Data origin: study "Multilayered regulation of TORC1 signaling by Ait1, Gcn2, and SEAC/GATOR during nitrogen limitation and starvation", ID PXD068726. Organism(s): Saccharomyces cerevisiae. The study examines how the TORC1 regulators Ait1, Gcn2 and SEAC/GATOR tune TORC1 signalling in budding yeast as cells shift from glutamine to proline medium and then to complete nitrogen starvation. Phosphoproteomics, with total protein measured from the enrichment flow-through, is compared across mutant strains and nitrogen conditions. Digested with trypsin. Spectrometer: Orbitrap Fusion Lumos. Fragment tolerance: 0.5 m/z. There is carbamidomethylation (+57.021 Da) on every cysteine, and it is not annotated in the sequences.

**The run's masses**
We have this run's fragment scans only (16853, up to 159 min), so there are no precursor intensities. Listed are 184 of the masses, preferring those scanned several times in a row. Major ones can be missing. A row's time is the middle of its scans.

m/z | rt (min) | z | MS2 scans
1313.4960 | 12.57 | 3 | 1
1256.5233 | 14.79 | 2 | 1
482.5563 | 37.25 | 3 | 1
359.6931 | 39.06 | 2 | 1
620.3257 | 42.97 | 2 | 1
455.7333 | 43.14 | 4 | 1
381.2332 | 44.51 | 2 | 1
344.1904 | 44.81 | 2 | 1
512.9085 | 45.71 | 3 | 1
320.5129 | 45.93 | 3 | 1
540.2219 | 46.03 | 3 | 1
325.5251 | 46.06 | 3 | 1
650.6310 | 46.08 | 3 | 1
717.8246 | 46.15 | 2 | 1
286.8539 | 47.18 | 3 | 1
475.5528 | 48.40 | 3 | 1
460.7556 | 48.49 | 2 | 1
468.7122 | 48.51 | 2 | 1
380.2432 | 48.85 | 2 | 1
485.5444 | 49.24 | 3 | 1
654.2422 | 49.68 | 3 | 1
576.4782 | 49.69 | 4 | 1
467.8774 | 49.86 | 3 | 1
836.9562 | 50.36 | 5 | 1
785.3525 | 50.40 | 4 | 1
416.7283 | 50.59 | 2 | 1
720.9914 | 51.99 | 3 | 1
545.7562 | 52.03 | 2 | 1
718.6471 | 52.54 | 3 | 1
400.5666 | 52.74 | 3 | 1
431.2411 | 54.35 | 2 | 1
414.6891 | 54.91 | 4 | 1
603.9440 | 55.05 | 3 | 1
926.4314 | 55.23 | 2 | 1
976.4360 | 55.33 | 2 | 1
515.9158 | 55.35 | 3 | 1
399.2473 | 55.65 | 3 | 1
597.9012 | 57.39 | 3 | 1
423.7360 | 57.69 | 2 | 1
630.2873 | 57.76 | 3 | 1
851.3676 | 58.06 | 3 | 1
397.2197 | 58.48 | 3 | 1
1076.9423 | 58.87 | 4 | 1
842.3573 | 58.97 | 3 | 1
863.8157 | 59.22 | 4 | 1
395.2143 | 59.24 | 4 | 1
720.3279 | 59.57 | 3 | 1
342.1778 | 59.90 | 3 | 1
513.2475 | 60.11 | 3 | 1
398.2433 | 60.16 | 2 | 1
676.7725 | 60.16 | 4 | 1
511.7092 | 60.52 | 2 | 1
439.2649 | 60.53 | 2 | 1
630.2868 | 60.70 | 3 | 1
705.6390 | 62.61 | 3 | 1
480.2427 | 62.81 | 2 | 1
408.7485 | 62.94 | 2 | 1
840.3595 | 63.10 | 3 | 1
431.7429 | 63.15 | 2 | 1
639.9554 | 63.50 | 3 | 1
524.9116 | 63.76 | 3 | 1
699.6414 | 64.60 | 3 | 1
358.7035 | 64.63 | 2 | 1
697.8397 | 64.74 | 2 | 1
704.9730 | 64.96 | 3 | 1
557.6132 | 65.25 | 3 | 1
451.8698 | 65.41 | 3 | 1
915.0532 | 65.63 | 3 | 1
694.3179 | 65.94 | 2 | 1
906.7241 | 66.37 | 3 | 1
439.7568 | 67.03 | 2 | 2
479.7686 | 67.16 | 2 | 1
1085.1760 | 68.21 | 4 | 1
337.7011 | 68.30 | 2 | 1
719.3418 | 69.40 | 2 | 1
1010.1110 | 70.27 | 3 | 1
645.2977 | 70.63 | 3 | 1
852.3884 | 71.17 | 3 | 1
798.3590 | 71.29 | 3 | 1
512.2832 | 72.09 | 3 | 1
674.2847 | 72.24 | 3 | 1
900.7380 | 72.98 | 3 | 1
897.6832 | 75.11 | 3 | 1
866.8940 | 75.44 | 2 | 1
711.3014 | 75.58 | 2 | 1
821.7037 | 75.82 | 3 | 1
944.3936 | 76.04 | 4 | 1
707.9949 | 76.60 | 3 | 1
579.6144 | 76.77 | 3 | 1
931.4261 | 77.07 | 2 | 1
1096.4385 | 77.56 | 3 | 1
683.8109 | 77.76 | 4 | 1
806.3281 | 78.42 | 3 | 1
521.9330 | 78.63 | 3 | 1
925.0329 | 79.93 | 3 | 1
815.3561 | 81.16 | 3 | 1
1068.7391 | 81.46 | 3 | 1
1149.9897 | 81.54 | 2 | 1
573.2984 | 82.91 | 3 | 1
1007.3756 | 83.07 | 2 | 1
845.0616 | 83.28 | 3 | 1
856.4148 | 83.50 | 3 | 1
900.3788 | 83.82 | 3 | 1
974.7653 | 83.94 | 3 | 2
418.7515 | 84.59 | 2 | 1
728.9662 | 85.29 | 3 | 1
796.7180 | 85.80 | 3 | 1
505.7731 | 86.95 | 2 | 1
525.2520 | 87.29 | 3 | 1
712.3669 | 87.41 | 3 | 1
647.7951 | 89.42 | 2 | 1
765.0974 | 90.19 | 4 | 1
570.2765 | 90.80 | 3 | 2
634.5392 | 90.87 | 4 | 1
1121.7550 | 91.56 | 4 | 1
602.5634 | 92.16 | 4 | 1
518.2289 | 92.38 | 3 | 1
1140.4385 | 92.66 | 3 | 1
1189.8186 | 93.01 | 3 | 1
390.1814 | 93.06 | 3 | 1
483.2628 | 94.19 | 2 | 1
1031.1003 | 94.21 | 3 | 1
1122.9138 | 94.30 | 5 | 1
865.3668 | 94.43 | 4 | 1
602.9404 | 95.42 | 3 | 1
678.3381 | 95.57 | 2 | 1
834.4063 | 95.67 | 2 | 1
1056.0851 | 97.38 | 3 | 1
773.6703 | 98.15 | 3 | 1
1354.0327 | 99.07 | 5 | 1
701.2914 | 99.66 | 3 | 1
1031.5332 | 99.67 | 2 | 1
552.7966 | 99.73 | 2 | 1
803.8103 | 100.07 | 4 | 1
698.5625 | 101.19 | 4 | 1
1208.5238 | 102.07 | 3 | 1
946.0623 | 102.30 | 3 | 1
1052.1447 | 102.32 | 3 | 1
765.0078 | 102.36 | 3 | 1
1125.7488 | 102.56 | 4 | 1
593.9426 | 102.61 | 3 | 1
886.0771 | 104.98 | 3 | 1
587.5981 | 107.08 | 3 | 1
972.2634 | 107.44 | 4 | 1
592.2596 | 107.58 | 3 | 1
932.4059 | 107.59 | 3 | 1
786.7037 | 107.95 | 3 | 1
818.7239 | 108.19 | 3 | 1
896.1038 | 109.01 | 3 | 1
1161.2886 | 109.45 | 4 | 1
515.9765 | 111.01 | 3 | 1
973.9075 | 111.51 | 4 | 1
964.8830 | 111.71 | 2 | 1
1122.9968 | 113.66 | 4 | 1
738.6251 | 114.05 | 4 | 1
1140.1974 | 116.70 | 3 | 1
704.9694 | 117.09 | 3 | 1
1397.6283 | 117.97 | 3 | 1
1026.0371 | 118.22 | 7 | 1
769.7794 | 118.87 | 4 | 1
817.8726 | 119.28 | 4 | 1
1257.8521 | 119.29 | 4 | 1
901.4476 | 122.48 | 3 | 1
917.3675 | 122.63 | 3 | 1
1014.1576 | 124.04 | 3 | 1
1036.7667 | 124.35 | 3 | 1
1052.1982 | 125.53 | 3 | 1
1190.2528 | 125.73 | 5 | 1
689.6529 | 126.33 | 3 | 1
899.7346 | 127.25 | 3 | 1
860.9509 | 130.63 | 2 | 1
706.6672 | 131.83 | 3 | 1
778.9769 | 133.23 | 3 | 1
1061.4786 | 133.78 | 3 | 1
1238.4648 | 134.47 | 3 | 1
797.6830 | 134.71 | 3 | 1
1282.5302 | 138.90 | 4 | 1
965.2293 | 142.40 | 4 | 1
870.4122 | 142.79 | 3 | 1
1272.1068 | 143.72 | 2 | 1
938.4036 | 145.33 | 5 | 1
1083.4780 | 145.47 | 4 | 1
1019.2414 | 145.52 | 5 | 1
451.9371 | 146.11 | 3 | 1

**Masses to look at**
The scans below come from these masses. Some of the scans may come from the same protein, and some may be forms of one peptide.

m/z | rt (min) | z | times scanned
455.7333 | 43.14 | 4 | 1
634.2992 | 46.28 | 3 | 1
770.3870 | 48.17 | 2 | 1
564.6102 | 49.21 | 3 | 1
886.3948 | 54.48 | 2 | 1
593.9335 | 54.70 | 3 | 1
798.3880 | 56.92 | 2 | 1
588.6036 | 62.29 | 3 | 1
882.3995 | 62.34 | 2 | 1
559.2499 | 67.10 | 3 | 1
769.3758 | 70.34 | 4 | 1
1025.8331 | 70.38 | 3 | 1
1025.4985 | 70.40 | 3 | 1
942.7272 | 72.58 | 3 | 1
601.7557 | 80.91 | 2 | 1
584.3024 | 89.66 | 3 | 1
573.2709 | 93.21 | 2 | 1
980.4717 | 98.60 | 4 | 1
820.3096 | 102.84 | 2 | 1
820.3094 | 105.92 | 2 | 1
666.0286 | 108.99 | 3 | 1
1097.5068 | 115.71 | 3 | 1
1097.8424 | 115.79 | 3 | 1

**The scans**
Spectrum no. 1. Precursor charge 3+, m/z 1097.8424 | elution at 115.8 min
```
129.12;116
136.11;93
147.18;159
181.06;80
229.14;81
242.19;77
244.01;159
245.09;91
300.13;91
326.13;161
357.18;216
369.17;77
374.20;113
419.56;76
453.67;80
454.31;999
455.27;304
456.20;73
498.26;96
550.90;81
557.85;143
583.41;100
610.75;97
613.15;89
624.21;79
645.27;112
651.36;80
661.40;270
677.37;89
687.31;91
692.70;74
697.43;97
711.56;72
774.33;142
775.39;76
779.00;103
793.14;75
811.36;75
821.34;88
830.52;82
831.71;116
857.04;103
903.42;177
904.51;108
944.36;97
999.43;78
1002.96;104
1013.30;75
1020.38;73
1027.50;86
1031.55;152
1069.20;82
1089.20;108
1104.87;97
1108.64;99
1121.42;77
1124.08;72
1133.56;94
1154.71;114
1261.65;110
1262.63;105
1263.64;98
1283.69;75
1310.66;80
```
Best match: LRDLYLEQTESDS(+79.97)DFDEGSQANGSVPPLK with an M+1 precursor
Chance of being right: 0.40
Other contenders: LRDLYLEQTES(+79.97)DSDFDEGSQANGSVPPLK with an M+1 precursor 0.35; LRDLYLEQT(+79.97)ESDSDFDEGSQANGSVPPLK with an M+1 precursor 0.20
The site of the modification is ambiguous.
Explained peaks under the best match: [(129.12, "y1-18"), (136.11, "immonium Y"), (147.18, "y1"), (357.18, "y3"), (454.31, "y4"), (455.27, "y4 M+1"), (498.26, "b4"), (661.40, "b5"), (697.43, "y7"), (774.33, "b6"), (775.39, "b6 M+1"), (811.36, "y8"), (903.42, "b7"), (904.51, "b7 M+1"), (1020.38, "b17-98^2"), (1031.55, "b8"), (1069.20, "b17^2"), (1121.42, "y21-18^2"), (1154.71, "y12"), (1261.65, "b10"), (1262.63, "b10 M+1"), (1283.69, "y13")]

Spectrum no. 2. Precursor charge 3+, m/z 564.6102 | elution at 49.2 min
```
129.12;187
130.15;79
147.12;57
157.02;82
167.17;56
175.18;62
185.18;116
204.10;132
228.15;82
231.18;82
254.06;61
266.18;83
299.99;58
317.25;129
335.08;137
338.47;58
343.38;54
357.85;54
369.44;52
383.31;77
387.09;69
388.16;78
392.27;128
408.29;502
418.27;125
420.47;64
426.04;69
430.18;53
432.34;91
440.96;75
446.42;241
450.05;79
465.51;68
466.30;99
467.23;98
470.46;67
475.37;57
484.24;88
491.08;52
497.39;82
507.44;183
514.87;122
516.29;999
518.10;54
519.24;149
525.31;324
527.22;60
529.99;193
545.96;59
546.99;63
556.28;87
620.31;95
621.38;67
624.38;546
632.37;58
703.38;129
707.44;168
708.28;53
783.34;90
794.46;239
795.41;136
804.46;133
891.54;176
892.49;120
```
Best match: KHS(+79.97)PPSSPSSTTTLGK
Chance of being right: 0.85
Other contenders: KHSPPSS(+79.97)PSSTTTLGK 0.10
The site of the modification is ambiguous.
Explained peaks under the best match: [(129.12, "y1-18"), (147.12, "y1"), (204.10, "y2"), (266.18, "b2"), (317.25, "y3"), (418.27, "y4"), (432.34, "b4-98"), (446.42, "y9^2"), (484.24, "b9-18^2"), (519.24, "y5"), (620.31, "y6"), (703.38, "b7-98"), (707.44, "y7"), (708.28, "y7 M+1"), (783.34, "b7-18"), (794.46, "y8"), (795.41, "y8 M+1"), (891.54, "y9"), (892.49, "y9 M+1")]

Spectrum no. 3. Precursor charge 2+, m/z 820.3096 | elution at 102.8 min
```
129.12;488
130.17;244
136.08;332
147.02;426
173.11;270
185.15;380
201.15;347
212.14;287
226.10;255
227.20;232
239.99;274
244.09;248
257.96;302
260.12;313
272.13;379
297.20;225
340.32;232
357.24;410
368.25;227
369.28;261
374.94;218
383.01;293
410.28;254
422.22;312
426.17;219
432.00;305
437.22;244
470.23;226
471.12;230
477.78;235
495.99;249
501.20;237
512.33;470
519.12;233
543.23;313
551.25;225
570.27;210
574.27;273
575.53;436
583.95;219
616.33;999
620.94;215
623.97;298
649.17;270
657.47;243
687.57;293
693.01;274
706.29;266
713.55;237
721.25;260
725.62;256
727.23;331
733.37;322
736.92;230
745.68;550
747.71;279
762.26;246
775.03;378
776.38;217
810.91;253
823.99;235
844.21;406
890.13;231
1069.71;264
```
Best match: VCS(+79.97)S(+79.97)DSDLPGSDIK
Chance of being right: 0.80
Other contenders: VCS(+79.97)SDS(+79.97)DLPGSDIK 0.10; VCSS(+79.97)DS(+79.97)DLPGSDIK 0.05
The site of the modification is ambiguous.
Explained peaks under the best match: [(129.12, "y1-18"), (147.02, "y1"), (260.12, "y2 or b2"), (374.94, "y3"), (495.99, "b4-98"), (501.20, "y5-18"), (519.12, "y5"), (616.33, "y6"), (844.21, "y8")]

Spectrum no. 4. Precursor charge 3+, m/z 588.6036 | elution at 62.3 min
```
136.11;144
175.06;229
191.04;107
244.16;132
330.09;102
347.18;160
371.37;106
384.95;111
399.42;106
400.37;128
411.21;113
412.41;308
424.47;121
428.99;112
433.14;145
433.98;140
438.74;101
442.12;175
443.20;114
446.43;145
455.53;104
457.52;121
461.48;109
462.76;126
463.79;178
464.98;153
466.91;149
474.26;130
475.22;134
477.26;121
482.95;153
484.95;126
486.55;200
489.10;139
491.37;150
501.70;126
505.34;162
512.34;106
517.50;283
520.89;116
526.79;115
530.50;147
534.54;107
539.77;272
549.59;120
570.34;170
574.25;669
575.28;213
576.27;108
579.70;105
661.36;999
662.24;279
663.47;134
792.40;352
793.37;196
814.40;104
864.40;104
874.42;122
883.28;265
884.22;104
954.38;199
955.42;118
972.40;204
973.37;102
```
Best match: RSSSTGT(+79.97)GSAMSGGLATR
Chance of being right: 0.45
Other contenders: RSS(+79.97)STGTGSAMSGGLATR 0.20; RSSS(+79.97)TGTGSAMSGGLATR 0.10; RS(+79.97)SSTGTGSAMSGGLATR 0.10
The site of the modification is ambiguous.
Explained peaks under the best match: [(175.06, "y1"), (244.16, "b2"), (347.18, "y3"), (574.25, "y6"), (661.36, "y7"), (662.24, "y7 M+1"), (792.40, "y8"), (793.37, "y8 M+1"), (814.40, "b8"), (874.42, "b10-98"), (883.28, "b9-18"), (884.22, "b9-18 M+1"), (954.38, "b10-18"), (955.42, "b10-18 M+1"), (972.40, "b10"), (973.37, "b10 M+1")]

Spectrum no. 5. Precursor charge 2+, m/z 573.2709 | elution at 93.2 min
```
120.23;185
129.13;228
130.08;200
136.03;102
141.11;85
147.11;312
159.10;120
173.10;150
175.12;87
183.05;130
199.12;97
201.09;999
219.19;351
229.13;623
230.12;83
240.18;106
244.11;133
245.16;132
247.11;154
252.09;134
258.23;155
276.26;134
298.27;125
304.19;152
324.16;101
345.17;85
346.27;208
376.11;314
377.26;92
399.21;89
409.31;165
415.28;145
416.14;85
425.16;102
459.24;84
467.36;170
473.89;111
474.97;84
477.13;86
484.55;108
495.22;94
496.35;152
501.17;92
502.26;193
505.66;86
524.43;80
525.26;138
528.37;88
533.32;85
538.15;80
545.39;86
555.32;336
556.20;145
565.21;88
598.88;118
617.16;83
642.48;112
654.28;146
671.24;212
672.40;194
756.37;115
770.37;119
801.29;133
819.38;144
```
Best match: DIFVASS(+79.97)AQK
Chance of being right: 0.80
Other contenders: DIFVAS(+79.97)SAQK 0.20
The site of the modification is ambiguous.
Explained peaks under the best match: [(120.23, "immonium F"), (129.13, "y1-18"), (147.11, "y1"), (201.09, "a2"), (229.13, "b2"), (346.27, "y3"), (376.11, "b3"), (377.26, "b3 M+1"), (415.28, "y4-98"), (459.24, "y8^2"), (495.22, "y4-18"), (502.26, "y5-98"), (524.43, "p-98^2"), (654.28, "y6-17"), (671.24, "y6"), (770.37, "y7"), (819.38, "y8-98")]

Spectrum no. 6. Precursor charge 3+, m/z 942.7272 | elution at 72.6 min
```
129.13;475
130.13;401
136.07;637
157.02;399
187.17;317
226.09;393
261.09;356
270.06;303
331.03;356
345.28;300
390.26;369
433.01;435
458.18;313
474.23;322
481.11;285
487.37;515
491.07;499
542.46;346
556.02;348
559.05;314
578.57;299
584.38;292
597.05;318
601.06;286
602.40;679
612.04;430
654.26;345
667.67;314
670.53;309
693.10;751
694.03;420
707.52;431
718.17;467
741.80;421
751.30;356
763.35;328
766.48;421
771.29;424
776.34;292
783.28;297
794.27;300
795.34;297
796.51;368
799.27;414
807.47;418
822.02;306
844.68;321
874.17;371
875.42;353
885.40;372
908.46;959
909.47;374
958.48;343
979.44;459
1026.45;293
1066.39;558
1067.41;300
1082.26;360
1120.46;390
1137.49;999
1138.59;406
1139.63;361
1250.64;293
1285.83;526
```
Best match: SN(+0.98)GVQDDGGDNDNDATIASANSESTENK
Chance of being right: 0.65
Other contenders: SNGVQDDGGDNDN(+0.98)DATIASANSESTENK 0.10; SNGVQDDGGDN(+0.98)DNDATIASANSESTENK 0.05; SNGVQ(+0.98)DDGGDNDNDATIASANSESTENK 0.05
The site of the modification is ambiguous.
Explained peaks under the best match: [(129.13, "y1-18"), (261.09, "y2"), (390.26, "y3"), (487.37, "b5"), (491.07, "y4"), (578.57, "y5"), (584.38, "b6-18"), (602.40, "b6"), (707.52, "y6"), (776.34, "y7-18"), (794.27, "y7"), (908.46, "y8"), (909.47, "y8 M+1"), (979.44, "y9"), (1066.39, "y10"), (1067.41, "y10 M+1"), (1137.49, "y11"), (1138.59, "y11 M+1"), (1250.64, "y12")]

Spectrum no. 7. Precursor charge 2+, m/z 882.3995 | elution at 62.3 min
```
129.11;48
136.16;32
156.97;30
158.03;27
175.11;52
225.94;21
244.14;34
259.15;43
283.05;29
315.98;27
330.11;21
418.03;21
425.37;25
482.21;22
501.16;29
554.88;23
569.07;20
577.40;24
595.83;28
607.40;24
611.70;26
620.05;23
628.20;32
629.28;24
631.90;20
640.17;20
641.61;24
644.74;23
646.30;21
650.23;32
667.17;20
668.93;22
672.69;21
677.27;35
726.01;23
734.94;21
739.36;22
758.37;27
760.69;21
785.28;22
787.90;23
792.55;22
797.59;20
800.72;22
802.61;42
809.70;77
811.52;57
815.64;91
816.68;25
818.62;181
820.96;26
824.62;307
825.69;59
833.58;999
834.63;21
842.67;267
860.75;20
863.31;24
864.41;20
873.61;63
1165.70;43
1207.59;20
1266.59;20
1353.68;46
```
Best match: RSS(+79.97)STGTGSAMSGGLATR
Chance of being right: 0.60
Other contenders: RS(+79.97)SSTGTGSAMSGGLATR 0.15; RSSS(+79.97)TGTGSAMSGGLATR 0.05; RSSST(+79.97)GTGSAMSGGLATR 0.05
The site of the modification is ambiguous.
Explained peaks under the best match: [(129.11, "a1"), (175.11, "y1"), (244.14, "b2"), (259.15, "y2-17"), (330.11, "y3-17"), (501.16, "b5-98"), (554.88, "y12^2"), (628.20, "a6"), (739.36, "b7-18"), (792.55, "y8"), (833.58, "p-98^2"), (863.31, "y9"), (1165.70, "y13"), (1266.59, "y14"), (1353.68, "y15")]

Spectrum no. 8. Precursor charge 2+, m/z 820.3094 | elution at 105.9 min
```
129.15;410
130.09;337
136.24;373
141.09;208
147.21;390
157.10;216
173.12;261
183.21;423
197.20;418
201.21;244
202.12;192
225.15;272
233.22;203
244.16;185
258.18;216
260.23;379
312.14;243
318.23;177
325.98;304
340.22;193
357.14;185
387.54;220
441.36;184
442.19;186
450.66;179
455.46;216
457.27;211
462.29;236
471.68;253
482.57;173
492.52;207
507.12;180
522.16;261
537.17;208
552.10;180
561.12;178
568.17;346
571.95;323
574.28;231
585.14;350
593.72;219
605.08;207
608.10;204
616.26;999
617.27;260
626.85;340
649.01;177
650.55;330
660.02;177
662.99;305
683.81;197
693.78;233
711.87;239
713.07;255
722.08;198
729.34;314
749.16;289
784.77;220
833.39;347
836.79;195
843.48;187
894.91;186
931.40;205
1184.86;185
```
Best match: VCS(+79.97)S(+79.97)DSDLPGSDIK
Chance of being right: 0.80
Other contenders: VCS(+79.97)SDS(+79.97)DLPGSDIK 0.10; VCSS(+79.97)DS(+79.97)DLPGSDIK 0.05
The site of the modification is ambiguous.
Explained peaks under the best match: [(129.15, "y1-18"), (147.21, "y1"), (260.23, "y2 or b2"), (357.14, "y3-18"), (462.29, "y4"), (616.26, "y6"), (617.27, "y6 M+1"), (729.34, "y7"), (931.40, "y9")]

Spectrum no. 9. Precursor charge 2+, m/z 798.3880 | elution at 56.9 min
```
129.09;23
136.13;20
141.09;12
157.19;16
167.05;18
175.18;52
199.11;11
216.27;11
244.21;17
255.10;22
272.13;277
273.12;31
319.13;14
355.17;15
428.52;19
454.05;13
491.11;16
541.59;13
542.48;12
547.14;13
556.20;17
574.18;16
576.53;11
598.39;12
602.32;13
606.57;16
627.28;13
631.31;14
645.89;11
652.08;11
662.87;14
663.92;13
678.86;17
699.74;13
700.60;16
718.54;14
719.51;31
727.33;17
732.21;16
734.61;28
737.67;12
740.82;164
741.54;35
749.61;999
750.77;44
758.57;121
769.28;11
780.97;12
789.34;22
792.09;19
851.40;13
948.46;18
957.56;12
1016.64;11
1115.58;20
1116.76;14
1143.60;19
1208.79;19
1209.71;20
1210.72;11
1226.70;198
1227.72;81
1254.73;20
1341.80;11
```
Best match: RSPSNLNSTSVT(+79.97)PR
Chance of being right: 0.98
Other contenders: n/a
Explained peaks: [(129.09, "a1"), (175.18, "y1"), (255.10, "y2-17"), (272.13, "y2"), (741.54, "a7"), (749.61, "p-98^2"), (789.34, "p-18^2"), (1226.70, "b12-98"), (1227.72, "b12-98 M+1"), (1254.73, "y12-98"), (1341.80, "y13-98")]

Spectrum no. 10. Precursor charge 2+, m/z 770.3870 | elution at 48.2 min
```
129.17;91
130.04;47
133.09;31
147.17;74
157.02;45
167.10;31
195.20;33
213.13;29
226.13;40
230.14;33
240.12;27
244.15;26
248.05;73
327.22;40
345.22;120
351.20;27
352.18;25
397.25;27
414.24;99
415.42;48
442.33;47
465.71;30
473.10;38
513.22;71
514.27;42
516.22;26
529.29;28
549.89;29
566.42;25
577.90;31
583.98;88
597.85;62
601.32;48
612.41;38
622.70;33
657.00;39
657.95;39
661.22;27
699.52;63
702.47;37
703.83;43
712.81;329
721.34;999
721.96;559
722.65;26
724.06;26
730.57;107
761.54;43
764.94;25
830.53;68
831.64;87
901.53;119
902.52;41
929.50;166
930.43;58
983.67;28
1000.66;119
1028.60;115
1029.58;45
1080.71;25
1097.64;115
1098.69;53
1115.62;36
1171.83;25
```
Best match: RNTTQTQVVS(+79.97)PTK
Chance of being right: 0.99
Other contenders: n/a
Explained peaks: [(129.17, "a1"), (147.17, "y1"), (230.14, "y2-18"), (248.05, "y2"), (327.22, "y3-18"), (345.22, "y3"), (414.24, "y4-98"), (513.22, "y5-98"), (597.85, "b11-98^2"), (601.32, "b5"), (612.41, "y6-98"), (702.47, "b6"), (721.34, "p-98^2"), (830.53, "b7"), (901.53, "a8"), (929.50, "b8"), (930.43, "b8 M+1"), (1000.66, "a9"), (1028.60, "b9"), (1029.58, "b9 M+1"), (1097.64, "b10-98"), (1098.69, "b10-98 M+1")]

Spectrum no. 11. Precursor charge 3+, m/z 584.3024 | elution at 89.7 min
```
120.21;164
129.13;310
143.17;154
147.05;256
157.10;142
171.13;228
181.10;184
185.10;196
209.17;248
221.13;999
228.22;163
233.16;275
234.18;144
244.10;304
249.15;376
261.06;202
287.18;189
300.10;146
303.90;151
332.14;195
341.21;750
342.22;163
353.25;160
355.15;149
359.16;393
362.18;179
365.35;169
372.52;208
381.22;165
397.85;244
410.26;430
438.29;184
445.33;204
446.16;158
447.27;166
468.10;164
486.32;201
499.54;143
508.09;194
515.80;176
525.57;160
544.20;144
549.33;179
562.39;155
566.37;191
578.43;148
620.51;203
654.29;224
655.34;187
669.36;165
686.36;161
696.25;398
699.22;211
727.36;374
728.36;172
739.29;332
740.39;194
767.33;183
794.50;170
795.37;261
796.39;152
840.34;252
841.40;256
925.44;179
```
Best match: QPSTPSFLVASKS(+79.97)PPK
Chance of being right: 0.95
Other contenders: QPSTPSFLVAS(+79.97)KSPPK 0.05
The site of the modification is ambiguous.
Explained peaks under the best match: [(120.21, "immonium F"), (129.13, "y1-18"), (147.05, "y1"), (244.10, "y2"), (341.21, "y3"), (410.26, "y4-98"), (447.27, "y8^2"), (508.09, "y4"), (578.43, "p-18^3"), (669.36, "y12^2"), (696.25, "y7-98"), (727.36, "b7-18"), (728.36, "b7-18 M+1")]

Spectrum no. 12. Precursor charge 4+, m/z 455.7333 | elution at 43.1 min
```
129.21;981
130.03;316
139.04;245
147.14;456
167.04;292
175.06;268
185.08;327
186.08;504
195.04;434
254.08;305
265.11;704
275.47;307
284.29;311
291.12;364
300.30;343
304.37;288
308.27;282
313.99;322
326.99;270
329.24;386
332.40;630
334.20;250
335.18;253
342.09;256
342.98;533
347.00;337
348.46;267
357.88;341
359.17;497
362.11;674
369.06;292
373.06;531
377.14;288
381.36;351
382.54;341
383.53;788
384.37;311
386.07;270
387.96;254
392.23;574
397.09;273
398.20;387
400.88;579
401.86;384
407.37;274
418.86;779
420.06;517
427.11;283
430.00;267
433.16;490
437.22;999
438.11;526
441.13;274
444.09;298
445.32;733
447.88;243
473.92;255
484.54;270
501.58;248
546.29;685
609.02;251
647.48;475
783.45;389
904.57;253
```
Compared with scan 2, this peptide measures about 128.10 Da heavier. Recurring here: scan 2's y1. Shifted by that mass: that scan's y3 to 445.32 (y4 here), y4 to 546.29 (y5 here), y5 to 647.48 (y6 here).
Best match: KHS(+79.97)PPSSPSSTTTLGKK
Chance of being right: 0.85
Other contenders: KHSPPSS(+79.97)PSSTTTLGKK 0.10
The site of the modification is ambiguous.
Explained peaks under the best match: [(147.14, "y1"), (308.27, "y9^3"), (335.18, "b3-98"), (357.88, "b6^2"), (400.88, "b8-98^2"), (433.16, "b3"), (445.32, "y4"), (546.29, "y5"), (647.48, "y6"), (904.57, "y9-18")]

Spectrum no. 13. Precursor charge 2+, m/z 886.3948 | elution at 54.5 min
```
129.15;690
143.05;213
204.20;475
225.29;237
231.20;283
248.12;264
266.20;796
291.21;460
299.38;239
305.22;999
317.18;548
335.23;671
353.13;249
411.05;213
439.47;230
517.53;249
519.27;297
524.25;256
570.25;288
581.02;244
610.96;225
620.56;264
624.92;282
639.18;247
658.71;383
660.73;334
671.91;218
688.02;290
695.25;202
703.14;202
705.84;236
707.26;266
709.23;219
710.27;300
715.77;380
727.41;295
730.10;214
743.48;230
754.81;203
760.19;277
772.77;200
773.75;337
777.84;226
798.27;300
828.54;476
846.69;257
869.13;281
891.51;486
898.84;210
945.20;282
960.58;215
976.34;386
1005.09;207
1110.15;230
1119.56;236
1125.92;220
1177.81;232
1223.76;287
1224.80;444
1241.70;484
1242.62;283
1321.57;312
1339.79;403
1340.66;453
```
Best match: KHS(+79.97)PPSS(+79.97)PSSTTTLGK
Chance of being right: 0.45
Other contenders: KHSPPS(+79.97)S(+79.97)PSSTTTLGK 0.40; KHS(+79.97)PPS(+79.97)SPSSTTTLGK 0.05
The site of the modification is ambiguous.
Explained peaks under the best match: [(129.15, "y1-18"), (204.20, "y2"), (248.12, "b2-18"), (266.20, "b2"), (299.38, "y3-18"), (317.18, "y3"), (335.23, "b3-98"), (519.27, "y5"), (620.56, "y6"), (707.26, "y7"), (891.51, "y9"), (960.58, "y10-98"), (1241.70, "y13-98"), (1339.79, "y13")]

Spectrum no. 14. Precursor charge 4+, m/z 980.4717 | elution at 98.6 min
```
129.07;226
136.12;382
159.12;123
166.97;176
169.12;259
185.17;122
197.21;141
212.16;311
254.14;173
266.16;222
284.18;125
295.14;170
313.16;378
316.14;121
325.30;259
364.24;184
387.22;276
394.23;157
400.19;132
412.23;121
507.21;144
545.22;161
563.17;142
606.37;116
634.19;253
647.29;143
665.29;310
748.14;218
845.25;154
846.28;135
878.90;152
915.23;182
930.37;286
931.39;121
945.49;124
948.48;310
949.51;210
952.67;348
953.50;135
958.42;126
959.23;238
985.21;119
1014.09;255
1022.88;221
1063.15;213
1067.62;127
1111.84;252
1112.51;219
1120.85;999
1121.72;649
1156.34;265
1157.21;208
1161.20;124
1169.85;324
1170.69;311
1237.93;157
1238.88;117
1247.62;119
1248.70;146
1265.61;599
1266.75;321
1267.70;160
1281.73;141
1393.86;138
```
Best match: ASLDYDPSVPNTSYAPVQSAS(+79.97)PVVKPTDNTSSSSNKK
Chance of being right: 0.85
Other contenders: ASLDYDPSVPNTSYAPVQS(+79.97)ASPVVKPTDNTSSSSNKK 0.10
The site of the modification is ambiguous.
Explained peaks under the best match: [(136.12, "immonium Y"), (159.12, "b2"), (254.14, "b3-18"), (387.22, "b4"), (647.29, "b6-18"), (665.29, "b6"), (845.25, "y16^2"), (930.37, "b9-18"), (931.39, "b9-18 M+1"), (948.48, "b9"), (949.51, "b9 M+1"), (952.67, "y9"), (1067.62, "y10"), (1120.85, "y22-98^2 or y21^2"), (1156.34, "y23-98^2"), (1169.85, "y22^2"), (1237.93, "y24-98^2"), (1247.62, "y12-18"), (1265.61, "y12"), (1266.75, "y12 M+1"), (1393.86, "y13")]

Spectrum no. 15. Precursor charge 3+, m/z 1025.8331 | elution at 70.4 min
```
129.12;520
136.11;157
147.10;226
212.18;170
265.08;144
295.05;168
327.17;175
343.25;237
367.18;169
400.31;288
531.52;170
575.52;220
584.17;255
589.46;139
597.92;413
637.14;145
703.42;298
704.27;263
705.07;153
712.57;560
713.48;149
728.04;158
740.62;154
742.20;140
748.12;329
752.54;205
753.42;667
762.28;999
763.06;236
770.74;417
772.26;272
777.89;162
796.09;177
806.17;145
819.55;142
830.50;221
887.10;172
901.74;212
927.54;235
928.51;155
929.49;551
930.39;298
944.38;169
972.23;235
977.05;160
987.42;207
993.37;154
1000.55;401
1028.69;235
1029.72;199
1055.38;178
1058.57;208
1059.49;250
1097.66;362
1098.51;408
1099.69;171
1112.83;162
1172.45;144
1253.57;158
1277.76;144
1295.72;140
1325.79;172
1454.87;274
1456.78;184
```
Best match: RNTTQTQVVS(+79.97)PTKVPNANNGDENEGPVK with an M+1 precursor
Chance of being right: 0.85
Other contenders: RNTTQTQVVSPT(+79.97)KVPNANNGDENEGPVK with an M+1 precursor 0.10
The site of the modification is ambiguous.
Explained peaks under the best match: [(129.12, "a1 or y1-18"), (136.11, "b2^2"), (147.10, "y1"), (343.25, "y3"), (400.31, "y4"), (597.92, "b11-98^2"), (712.57, "b13-98^2"), (728.04, "y14^2"), (762.28, "b14-98^2"), (772.26, "y7"), (830.50, "b7"), (929.49, "b8"), (930.39, "b8 M+1"), (944.38, "y9"), (977.05, "b27^3"), (1028.69, "b9"), (1058.57, "y10"), (1097.66, "b10-98"), (1172.45, "y11"), (1295.72, "b12-98")]

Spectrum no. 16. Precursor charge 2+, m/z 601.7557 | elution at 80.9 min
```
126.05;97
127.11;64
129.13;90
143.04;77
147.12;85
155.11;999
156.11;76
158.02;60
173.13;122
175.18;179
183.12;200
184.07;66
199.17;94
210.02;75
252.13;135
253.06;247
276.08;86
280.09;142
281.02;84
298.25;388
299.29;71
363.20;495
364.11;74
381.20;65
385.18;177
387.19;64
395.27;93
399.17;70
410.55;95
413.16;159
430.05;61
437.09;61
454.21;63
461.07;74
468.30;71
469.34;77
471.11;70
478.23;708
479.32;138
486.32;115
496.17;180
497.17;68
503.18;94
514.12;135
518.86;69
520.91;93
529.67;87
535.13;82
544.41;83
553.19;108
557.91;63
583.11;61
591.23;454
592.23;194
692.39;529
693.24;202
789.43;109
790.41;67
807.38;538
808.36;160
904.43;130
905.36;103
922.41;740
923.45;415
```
Best match: S(+79.97)IDDTIDSTR
Chance of being right: 0.99
Other contenders: n/a
Explained peaks: [(158.02, "y1-17"), (175.18, "y1"), (183.12, "b2-98"), (253.06, "a2"), (276.08, "y2"), (298.25, "b3-98"), (363.20, "y3"), (364.11, "y3 M+1"), (413.16, "b4-98"), (478.23, "y4"), (479.32, "y4 M+1"), (514.12, "b5-98"), (591.23, "y5"), (592.23, "y5 M+1"), (692.39, "y6"), (693.24, "y6 M+1"), (807.38, "y7"), (808.36, "y7 M+1"), (904.43, "y8-18"), (922.41, "y8"), (923.45, "y8 M+1")]

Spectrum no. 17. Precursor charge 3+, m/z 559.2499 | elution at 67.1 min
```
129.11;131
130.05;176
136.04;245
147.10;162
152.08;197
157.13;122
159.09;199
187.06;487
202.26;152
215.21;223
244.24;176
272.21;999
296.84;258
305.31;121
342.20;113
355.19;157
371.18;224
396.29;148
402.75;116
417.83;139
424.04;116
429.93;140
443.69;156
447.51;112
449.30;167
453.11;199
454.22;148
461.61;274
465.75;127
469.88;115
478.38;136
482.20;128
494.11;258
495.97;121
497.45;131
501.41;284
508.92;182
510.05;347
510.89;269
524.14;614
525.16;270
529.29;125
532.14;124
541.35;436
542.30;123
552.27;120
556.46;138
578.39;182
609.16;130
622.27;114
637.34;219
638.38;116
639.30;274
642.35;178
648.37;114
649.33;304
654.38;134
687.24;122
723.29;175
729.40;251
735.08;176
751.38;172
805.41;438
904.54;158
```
Best match: RSPS(+79.97)NLNSTSVT(+79.97)PR
Chance of being right: 0.50
Other contenders: RS(+79.97)PSNLNSTSVT(+79.97)PR 0.35; RSPSNLNS(+79.97)TSVT(+79.97)PR 0.10
The site of the modification is ambiguous.
Explained peaks under the best match: [(129.11, "a1"), (157.13, "y1-18"), (244.24, "b2"), (272.21, "y2"), (355.19, "y3-98"), (453.11, "y3"), (524.14, "b5-98"), (525.16, "b5-98 M+1"), (541.35, "y5-98"), (542.30, "y5-98 M+1"), (552.27, "y4"), (622.27, "b5"), (637.34, "b6-98"), (638.38, "b6-98 M+1"), (639.30, "y5"), (642.35, "y6-98"), (723.29, "y6-17"), (729.40, "y7-98")]

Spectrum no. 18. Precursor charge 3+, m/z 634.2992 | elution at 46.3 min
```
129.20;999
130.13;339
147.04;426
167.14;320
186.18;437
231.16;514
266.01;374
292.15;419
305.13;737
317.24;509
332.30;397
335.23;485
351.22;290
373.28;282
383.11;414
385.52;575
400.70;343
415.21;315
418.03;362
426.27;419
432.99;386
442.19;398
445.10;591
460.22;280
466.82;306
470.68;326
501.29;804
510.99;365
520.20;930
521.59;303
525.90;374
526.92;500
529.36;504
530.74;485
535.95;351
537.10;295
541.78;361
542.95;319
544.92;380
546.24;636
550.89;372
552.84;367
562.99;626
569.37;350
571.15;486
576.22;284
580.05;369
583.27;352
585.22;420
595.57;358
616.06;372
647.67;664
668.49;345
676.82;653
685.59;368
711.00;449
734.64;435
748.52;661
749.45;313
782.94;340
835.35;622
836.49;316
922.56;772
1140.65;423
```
Best match: KHS(+79.97)PPSS(+79.97)PSSTTTLGKK with an M+1 precursor
Chance of being right: 0.85
Other contenders: KHS(+79.97)PPS(+79.97)SPSSTTTLGKK with an M+1 precursor 0.10
The site of the modification is ambiguous.
Explained peaks under the best match: [(147.04, "y1"), (266.01, "b2"), (332.30, "y3"), (432.99, "b3"), (445.10, "y4"), (546.24, "y5"), (576.22, "b10^2"), (734.64, "y14^2"), (748.52, "y7"), (749.45, "y7 M+1"), (835.35, "y8"), (836.49, "y8 M+1"), (922.56, "y9")]

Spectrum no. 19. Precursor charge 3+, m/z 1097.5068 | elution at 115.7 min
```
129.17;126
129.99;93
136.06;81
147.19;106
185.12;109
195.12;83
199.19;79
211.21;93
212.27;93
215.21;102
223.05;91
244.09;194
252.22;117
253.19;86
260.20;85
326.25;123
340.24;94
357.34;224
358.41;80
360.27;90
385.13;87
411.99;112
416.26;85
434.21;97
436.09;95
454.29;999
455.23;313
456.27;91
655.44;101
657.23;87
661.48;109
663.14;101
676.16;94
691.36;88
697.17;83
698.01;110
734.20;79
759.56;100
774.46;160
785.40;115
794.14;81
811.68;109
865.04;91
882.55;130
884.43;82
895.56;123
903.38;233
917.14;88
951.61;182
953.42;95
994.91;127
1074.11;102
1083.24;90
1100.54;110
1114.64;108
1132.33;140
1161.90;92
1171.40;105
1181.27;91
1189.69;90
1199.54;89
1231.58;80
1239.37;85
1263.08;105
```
Best match: LRDLYLEQTES(+79.97)DSDFDEGSQANGSVPPLK
Chance of being right: 0.30
Other contenders: LRDLYLEQTESDSDFDEGS(+79.97)QANGSVPPLK 0.30; LRDLYLEQTESDS(+79.97)DFDEGSQANGSVPPLK 0.25; LRDLYLEQT(+79.97)ESDSDFDEGSQANGSVPPLK 0.05
The site of the modification is ambiguous.
Explained peaks under the best match: [(129.17, "y1-18"), (136.06, "immonium Y"), (147.19, "y1"), (252.22, "b2-18"), (260.20, "y2"), (357.34, "y3"), (385.13, "b3"), (454.29, "y4"), (455.23, "y4 M+1"), (661.48, "b5"), (774.46, "b6"), (811.68, "y8"), (882.55, "y9"), (903.38, "b7"), (1114.64, "b9-18"), (1231.58, "b21-18^2")]

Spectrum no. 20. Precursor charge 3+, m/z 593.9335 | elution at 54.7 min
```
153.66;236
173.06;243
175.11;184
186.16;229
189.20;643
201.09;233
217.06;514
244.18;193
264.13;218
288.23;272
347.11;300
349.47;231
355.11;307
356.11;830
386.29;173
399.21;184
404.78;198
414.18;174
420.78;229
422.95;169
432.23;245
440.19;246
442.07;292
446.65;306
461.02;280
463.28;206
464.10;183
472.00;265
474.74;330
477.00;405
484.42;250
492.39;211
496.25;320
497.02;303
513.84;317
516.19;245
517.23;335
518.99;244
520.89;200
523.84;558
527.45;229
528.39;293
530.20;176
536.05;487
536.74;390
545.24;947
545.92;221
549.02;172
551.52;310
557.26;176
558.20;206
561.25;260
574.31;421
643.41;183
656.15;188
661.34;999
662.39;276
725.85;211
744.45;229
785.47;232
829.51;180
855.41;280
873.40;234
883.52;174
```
Best match: RSS(+79.97)STGTGSAM(+15.99)SGGLATR
Chance of being right: 0.25
Other contenders: RSSS(+79.97)TGTGSAM(+15.99)SGGLATR 0.25; RSSSTGT(+79.97)GSAM(+15.99)SGGLATR 0.15; RS(+79.97)SSTGTGSAM(+15.99)SGGLATR 0.10
The site of the modification is ambiguous.
Explained peaks under the best match: [(175.11, "y1"), (244.18, "b2"), (347.11, "y3"), (404.78, "y8^2"), (440.19, "y9^2"), (517.23, "y5"), (557.26, "y6-17"), (558.20, "b6-98"), (561.25, "p-98^3"), (574.31, "y6"), (656.15, "b6"), (661.34, "y7"), (662.39, "y7 M+1")]

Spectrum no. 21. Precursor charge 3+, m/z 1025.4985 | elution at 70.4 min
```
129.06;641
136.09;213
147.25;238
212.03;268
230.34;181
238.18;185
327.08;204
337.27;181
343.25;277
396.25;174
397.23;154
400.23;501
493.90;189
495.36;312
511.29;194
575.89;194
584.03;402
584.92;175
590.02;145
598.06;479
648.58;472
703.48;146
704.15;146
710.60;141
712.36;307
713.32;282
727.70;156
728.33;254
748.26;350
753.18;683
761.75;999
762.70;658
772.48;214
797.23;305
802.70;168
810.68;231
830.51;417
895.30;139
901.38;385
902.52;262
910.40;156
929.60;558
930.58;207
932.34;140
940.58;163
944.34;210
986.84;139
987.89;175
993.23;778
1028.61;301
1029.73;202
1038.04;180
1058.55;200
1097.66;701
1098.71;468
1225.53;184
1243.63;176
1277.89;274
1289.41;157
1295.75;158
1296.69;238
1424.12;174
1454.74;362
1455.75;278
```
Compared with scan 10, this peptide measures about 1534.71 Da heavier. Shared peaks include that scan's b7, b8, b9 and y1.
Best match: RNTTQTQVVS(+79.97)PTKVPNANNGDENEGPVK
Chance of being right: 0.98
Other contenders: n/a
Explained peaks: [(129.06, "a1 or y1-18"), (136.09, "b2^2"), (147.25, "y1"), (343.25, "y3"), (400.23, "y4"), (511.29, "y5-18"), (598.06, "b11-98^2"), (648.58, "b12-98^2"), (712.36, "b13-98^2"), (727.70, "y14^2"), (761.75, "b13^2 or b14-98^2"), (772.48, "y7"), (810.68, "b15-98^2"), (830.51, "b7"), (929.60, "b8"), (930.58, "b8 M+1"), (940.58, "y18^2"), (993.23, "p-98^3"), (1028.61, "b9"), (1029.73, "b9 M+1"), (1058.55, "y10"), (1097.66, "b10-98"), (1098.71, "b10-98 M+1"), (1225.53, "y12-18"), (1243.63, "y12"), (1289.41, "b24-98^2"), (1295.75, "b12-98"), (1454.74, "y14"), (1455.75, "y14 M+1")]

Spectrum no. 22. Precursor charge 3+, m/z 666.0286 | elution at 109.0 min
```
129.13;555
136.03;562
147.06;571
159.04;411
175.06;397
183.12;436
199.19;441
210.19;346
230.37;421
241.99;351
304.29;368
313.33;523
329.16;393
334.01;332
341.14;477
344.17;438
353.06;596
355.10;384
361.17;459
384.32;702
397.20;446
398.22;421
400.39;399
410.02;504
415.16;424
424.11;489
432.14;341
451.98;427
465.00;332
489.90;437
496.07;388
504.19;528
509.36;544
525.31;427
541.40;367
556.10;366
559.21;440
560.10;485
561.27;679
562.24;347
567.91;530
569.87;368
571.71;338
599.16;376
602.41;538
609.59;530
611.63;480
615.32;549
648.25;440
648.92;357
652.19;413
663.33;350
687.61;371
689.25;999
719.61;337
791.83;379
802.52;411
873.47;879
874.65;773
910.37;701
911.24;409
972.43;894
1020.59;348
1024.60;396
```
Best match: KTS(+79.97)VTQGQLVAIQAELTK with an M+1 precursor
Chance of being right: 0.45
Other contenders: KTSVT(+79.97)QGQLVAIQAELTK with an M+1 precursor 0.25; KT(+79.97)SVTQGQLVAIQAELTK with an M+1 precursor 0.25
The site of the modification is ambiguous.
Explained peaks under the best match: [(147.06, "y1"), (199.19, "b3^2"), (361.17, "y3"), (397.20, "b3"), (496.07, "b4"), (561.27, "y5"), (689.25, "y6"), (802.52, "y7"), (873.47, "y8"), (910.37, "b8"), (911.24, "b8 M+1"), (972.43, "y9")]

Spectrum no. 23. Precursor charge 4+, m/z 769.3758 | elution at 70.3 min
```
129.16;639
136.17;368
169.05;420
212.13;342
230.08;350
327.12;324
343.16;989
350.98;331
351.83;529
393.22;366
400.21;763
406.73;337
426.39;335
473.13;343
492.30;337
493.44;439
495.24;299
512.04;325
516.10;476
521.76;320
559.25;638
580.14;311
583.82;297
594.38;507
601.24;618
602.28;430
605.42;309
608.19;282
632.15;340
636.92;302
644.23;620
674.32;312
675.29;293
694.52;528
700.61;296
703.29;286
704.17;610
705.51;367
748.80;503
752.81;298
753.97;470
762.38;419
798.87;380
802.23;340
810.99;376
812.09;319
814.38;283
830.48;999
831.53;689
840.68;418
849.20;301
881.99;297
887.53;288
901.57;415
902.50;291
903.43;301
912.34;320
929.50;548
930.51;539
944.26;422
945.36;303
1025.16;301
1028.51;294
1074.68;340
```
Same neutral mass as scan 21, at another charge and at about the same time. Recurring here: that scan's b2^2, b7, b8, b9, y3 and y4.
Best match: RNTTQTQVVS(+79.97)PTKVPNANNGDENEGPVK
Chance of being right: 0.90
Other contenders: RNTTQTQVVSPT(+79.97)KVPNANNGDENEGPVK 0.05
The site of the modification is ambiguous.
Explained peaks under the best match: [(136.17, "b2^2"), (343.16, "y3"), (351.83, "b6^2"), (400.21, "y4"), (473.13, "b4"), (601.24, "b5"), (810.99, "b14^2"), (830.48, "b7"), (831.53, "b7 M+1"), (887.53, "y8"), (929.50, "b8"), (944.26, "y9"), (945.36, "y9 M+1"), (1028.51, "b9")]

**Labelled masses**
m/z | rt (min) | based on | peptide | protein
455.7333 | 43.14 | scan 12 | KHS(+79.97)PPSSPSSTTTLGKK (site uncertain) | EDC1
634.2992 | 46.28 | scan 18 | KHS(+79.97)PPSS(+79.97)PSSTTTLGKK with an M+1 precursor (site uncertain) | EDC1
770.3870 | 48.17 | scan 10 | RNTTQTQVVS(+79.97)PTK | SPC110
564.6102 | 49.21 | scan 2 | KHS(+79.97)PPSSPSSTTTLGK (site uncertain) | EDC1
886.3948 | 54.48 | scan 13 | KHS(+79.97)PPSS(+79.97)PSSTTTLGK (site uncertain) | EDC1
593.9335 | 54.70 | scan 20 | RSS(+79.97)STGTGSAM(+15.99)SGGLATR (only a guess) | BIM1, if the peptide is right
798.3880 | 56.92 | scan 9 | RSPSNLNSTSVT(+79.97)PR | TCB3
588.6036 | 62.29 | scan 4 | RSSSTGT(+79.97)GSAMSGGLATR (site uncertain) | BIM1
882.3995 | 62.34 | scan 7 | RSS(+79.97)STGTGSAMSGGLATR (site uncertain) | BIM1
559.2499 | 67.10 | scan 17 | RSPS(+79.97)NLNSTSVT(+79.97)PR (site uncertain) | TCB3
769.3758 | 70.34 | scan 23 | RNTTQTQVVS(+79.97)PTKVPNANNGDENEGPVK (site uncertain) | SPC110
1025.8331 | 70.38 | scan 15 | RNTTQTQVVS(+79.97)PTKVPNANNGDENEGPVK with an M+1 precursor (site uncertain) | SPC110
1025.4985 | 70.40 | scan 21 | RNTTQTQVVS(+79.97)PTKVPNANNGDENEGPVK | SPC110
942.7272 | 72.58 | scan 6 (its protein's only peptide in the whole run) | SN(+0.98)GVQDDGGDNDNDATIASANSESTENK (site uncertain) | RSC58 (rests on one peptide)
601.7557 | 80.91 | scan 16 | S(+79.97)IDDTIDSTR | SPC110
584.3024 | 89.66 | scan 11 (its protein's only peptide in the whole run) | QPSTPSFLVASKS(+79.97)PPK (site uncertain) | ATG23 (rests on one peptide)
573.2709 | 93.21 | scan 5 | DIFVASS(+79.97)AQK (site uncertain) | TCB3
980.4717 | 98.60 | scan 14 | ASLDYDPSVPNTSYAPVQSAS(+79.97)PVVKPTDNTSSSSNKK (site uncertain) | TCB3
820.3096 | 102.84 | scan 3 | VCS(+79.97)S(+79.97)DSDLPGSDIK (site uncertain) | CMK1
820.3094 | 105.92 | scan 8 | VCS(+79.97)S(+79.97)DSDLPGSDIK (site uncertain) | CMK1
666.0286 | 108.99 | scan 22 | KTS(+79.97)VTQGQLVAIQAELTK with an M+1 precursor (site uncertain) | BIM1
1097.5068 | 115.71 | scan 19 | LRDLYLEQTES(+79.97)DSDFDEGSQANGSVPPLK (site uncertain) | CMK1
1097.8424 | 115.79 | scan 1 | LRDLYLEQTESDS(+79.97)DFDEGSQANGSVPPLK with an M+1 precursor (site uncertain) | CMK1

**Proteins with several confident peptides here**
- Scans 1, 3, 8 and 19: 2 peptides of Calcium/calmodulin-dependent protein kinase I (CMK1, P27466). These scans cover residues 339-367 and 415-428 of its 446 residues.
- Scans 2, 12, 13 and 18: 2 peptides of Enhancer of mRNA-decapping protein 1 (EDC1, P53080). These scans cover residues 80-96 of its 175 residues.
- Scans 4, 7 and 22: 2 peptides of Protein BIM1 (BIM1, P40013). These scans cover residues 146-163 and 174-191 of its 344 residues. Scan 20 may belong here too.
- Scans 5, 9, 14 and 17: 3 peptides of Tricalbin-3 (TCB3, Q03640). These scans cover residues 91-100 and 1339-1389 of its 1545 residues.
- Scans 10, 15, 16, 21 and 23: 3 peptides of Spindle pole body component 110 (SPC110, P32380). These scans cover residues 27-54 and 60-69 of its 944 residues.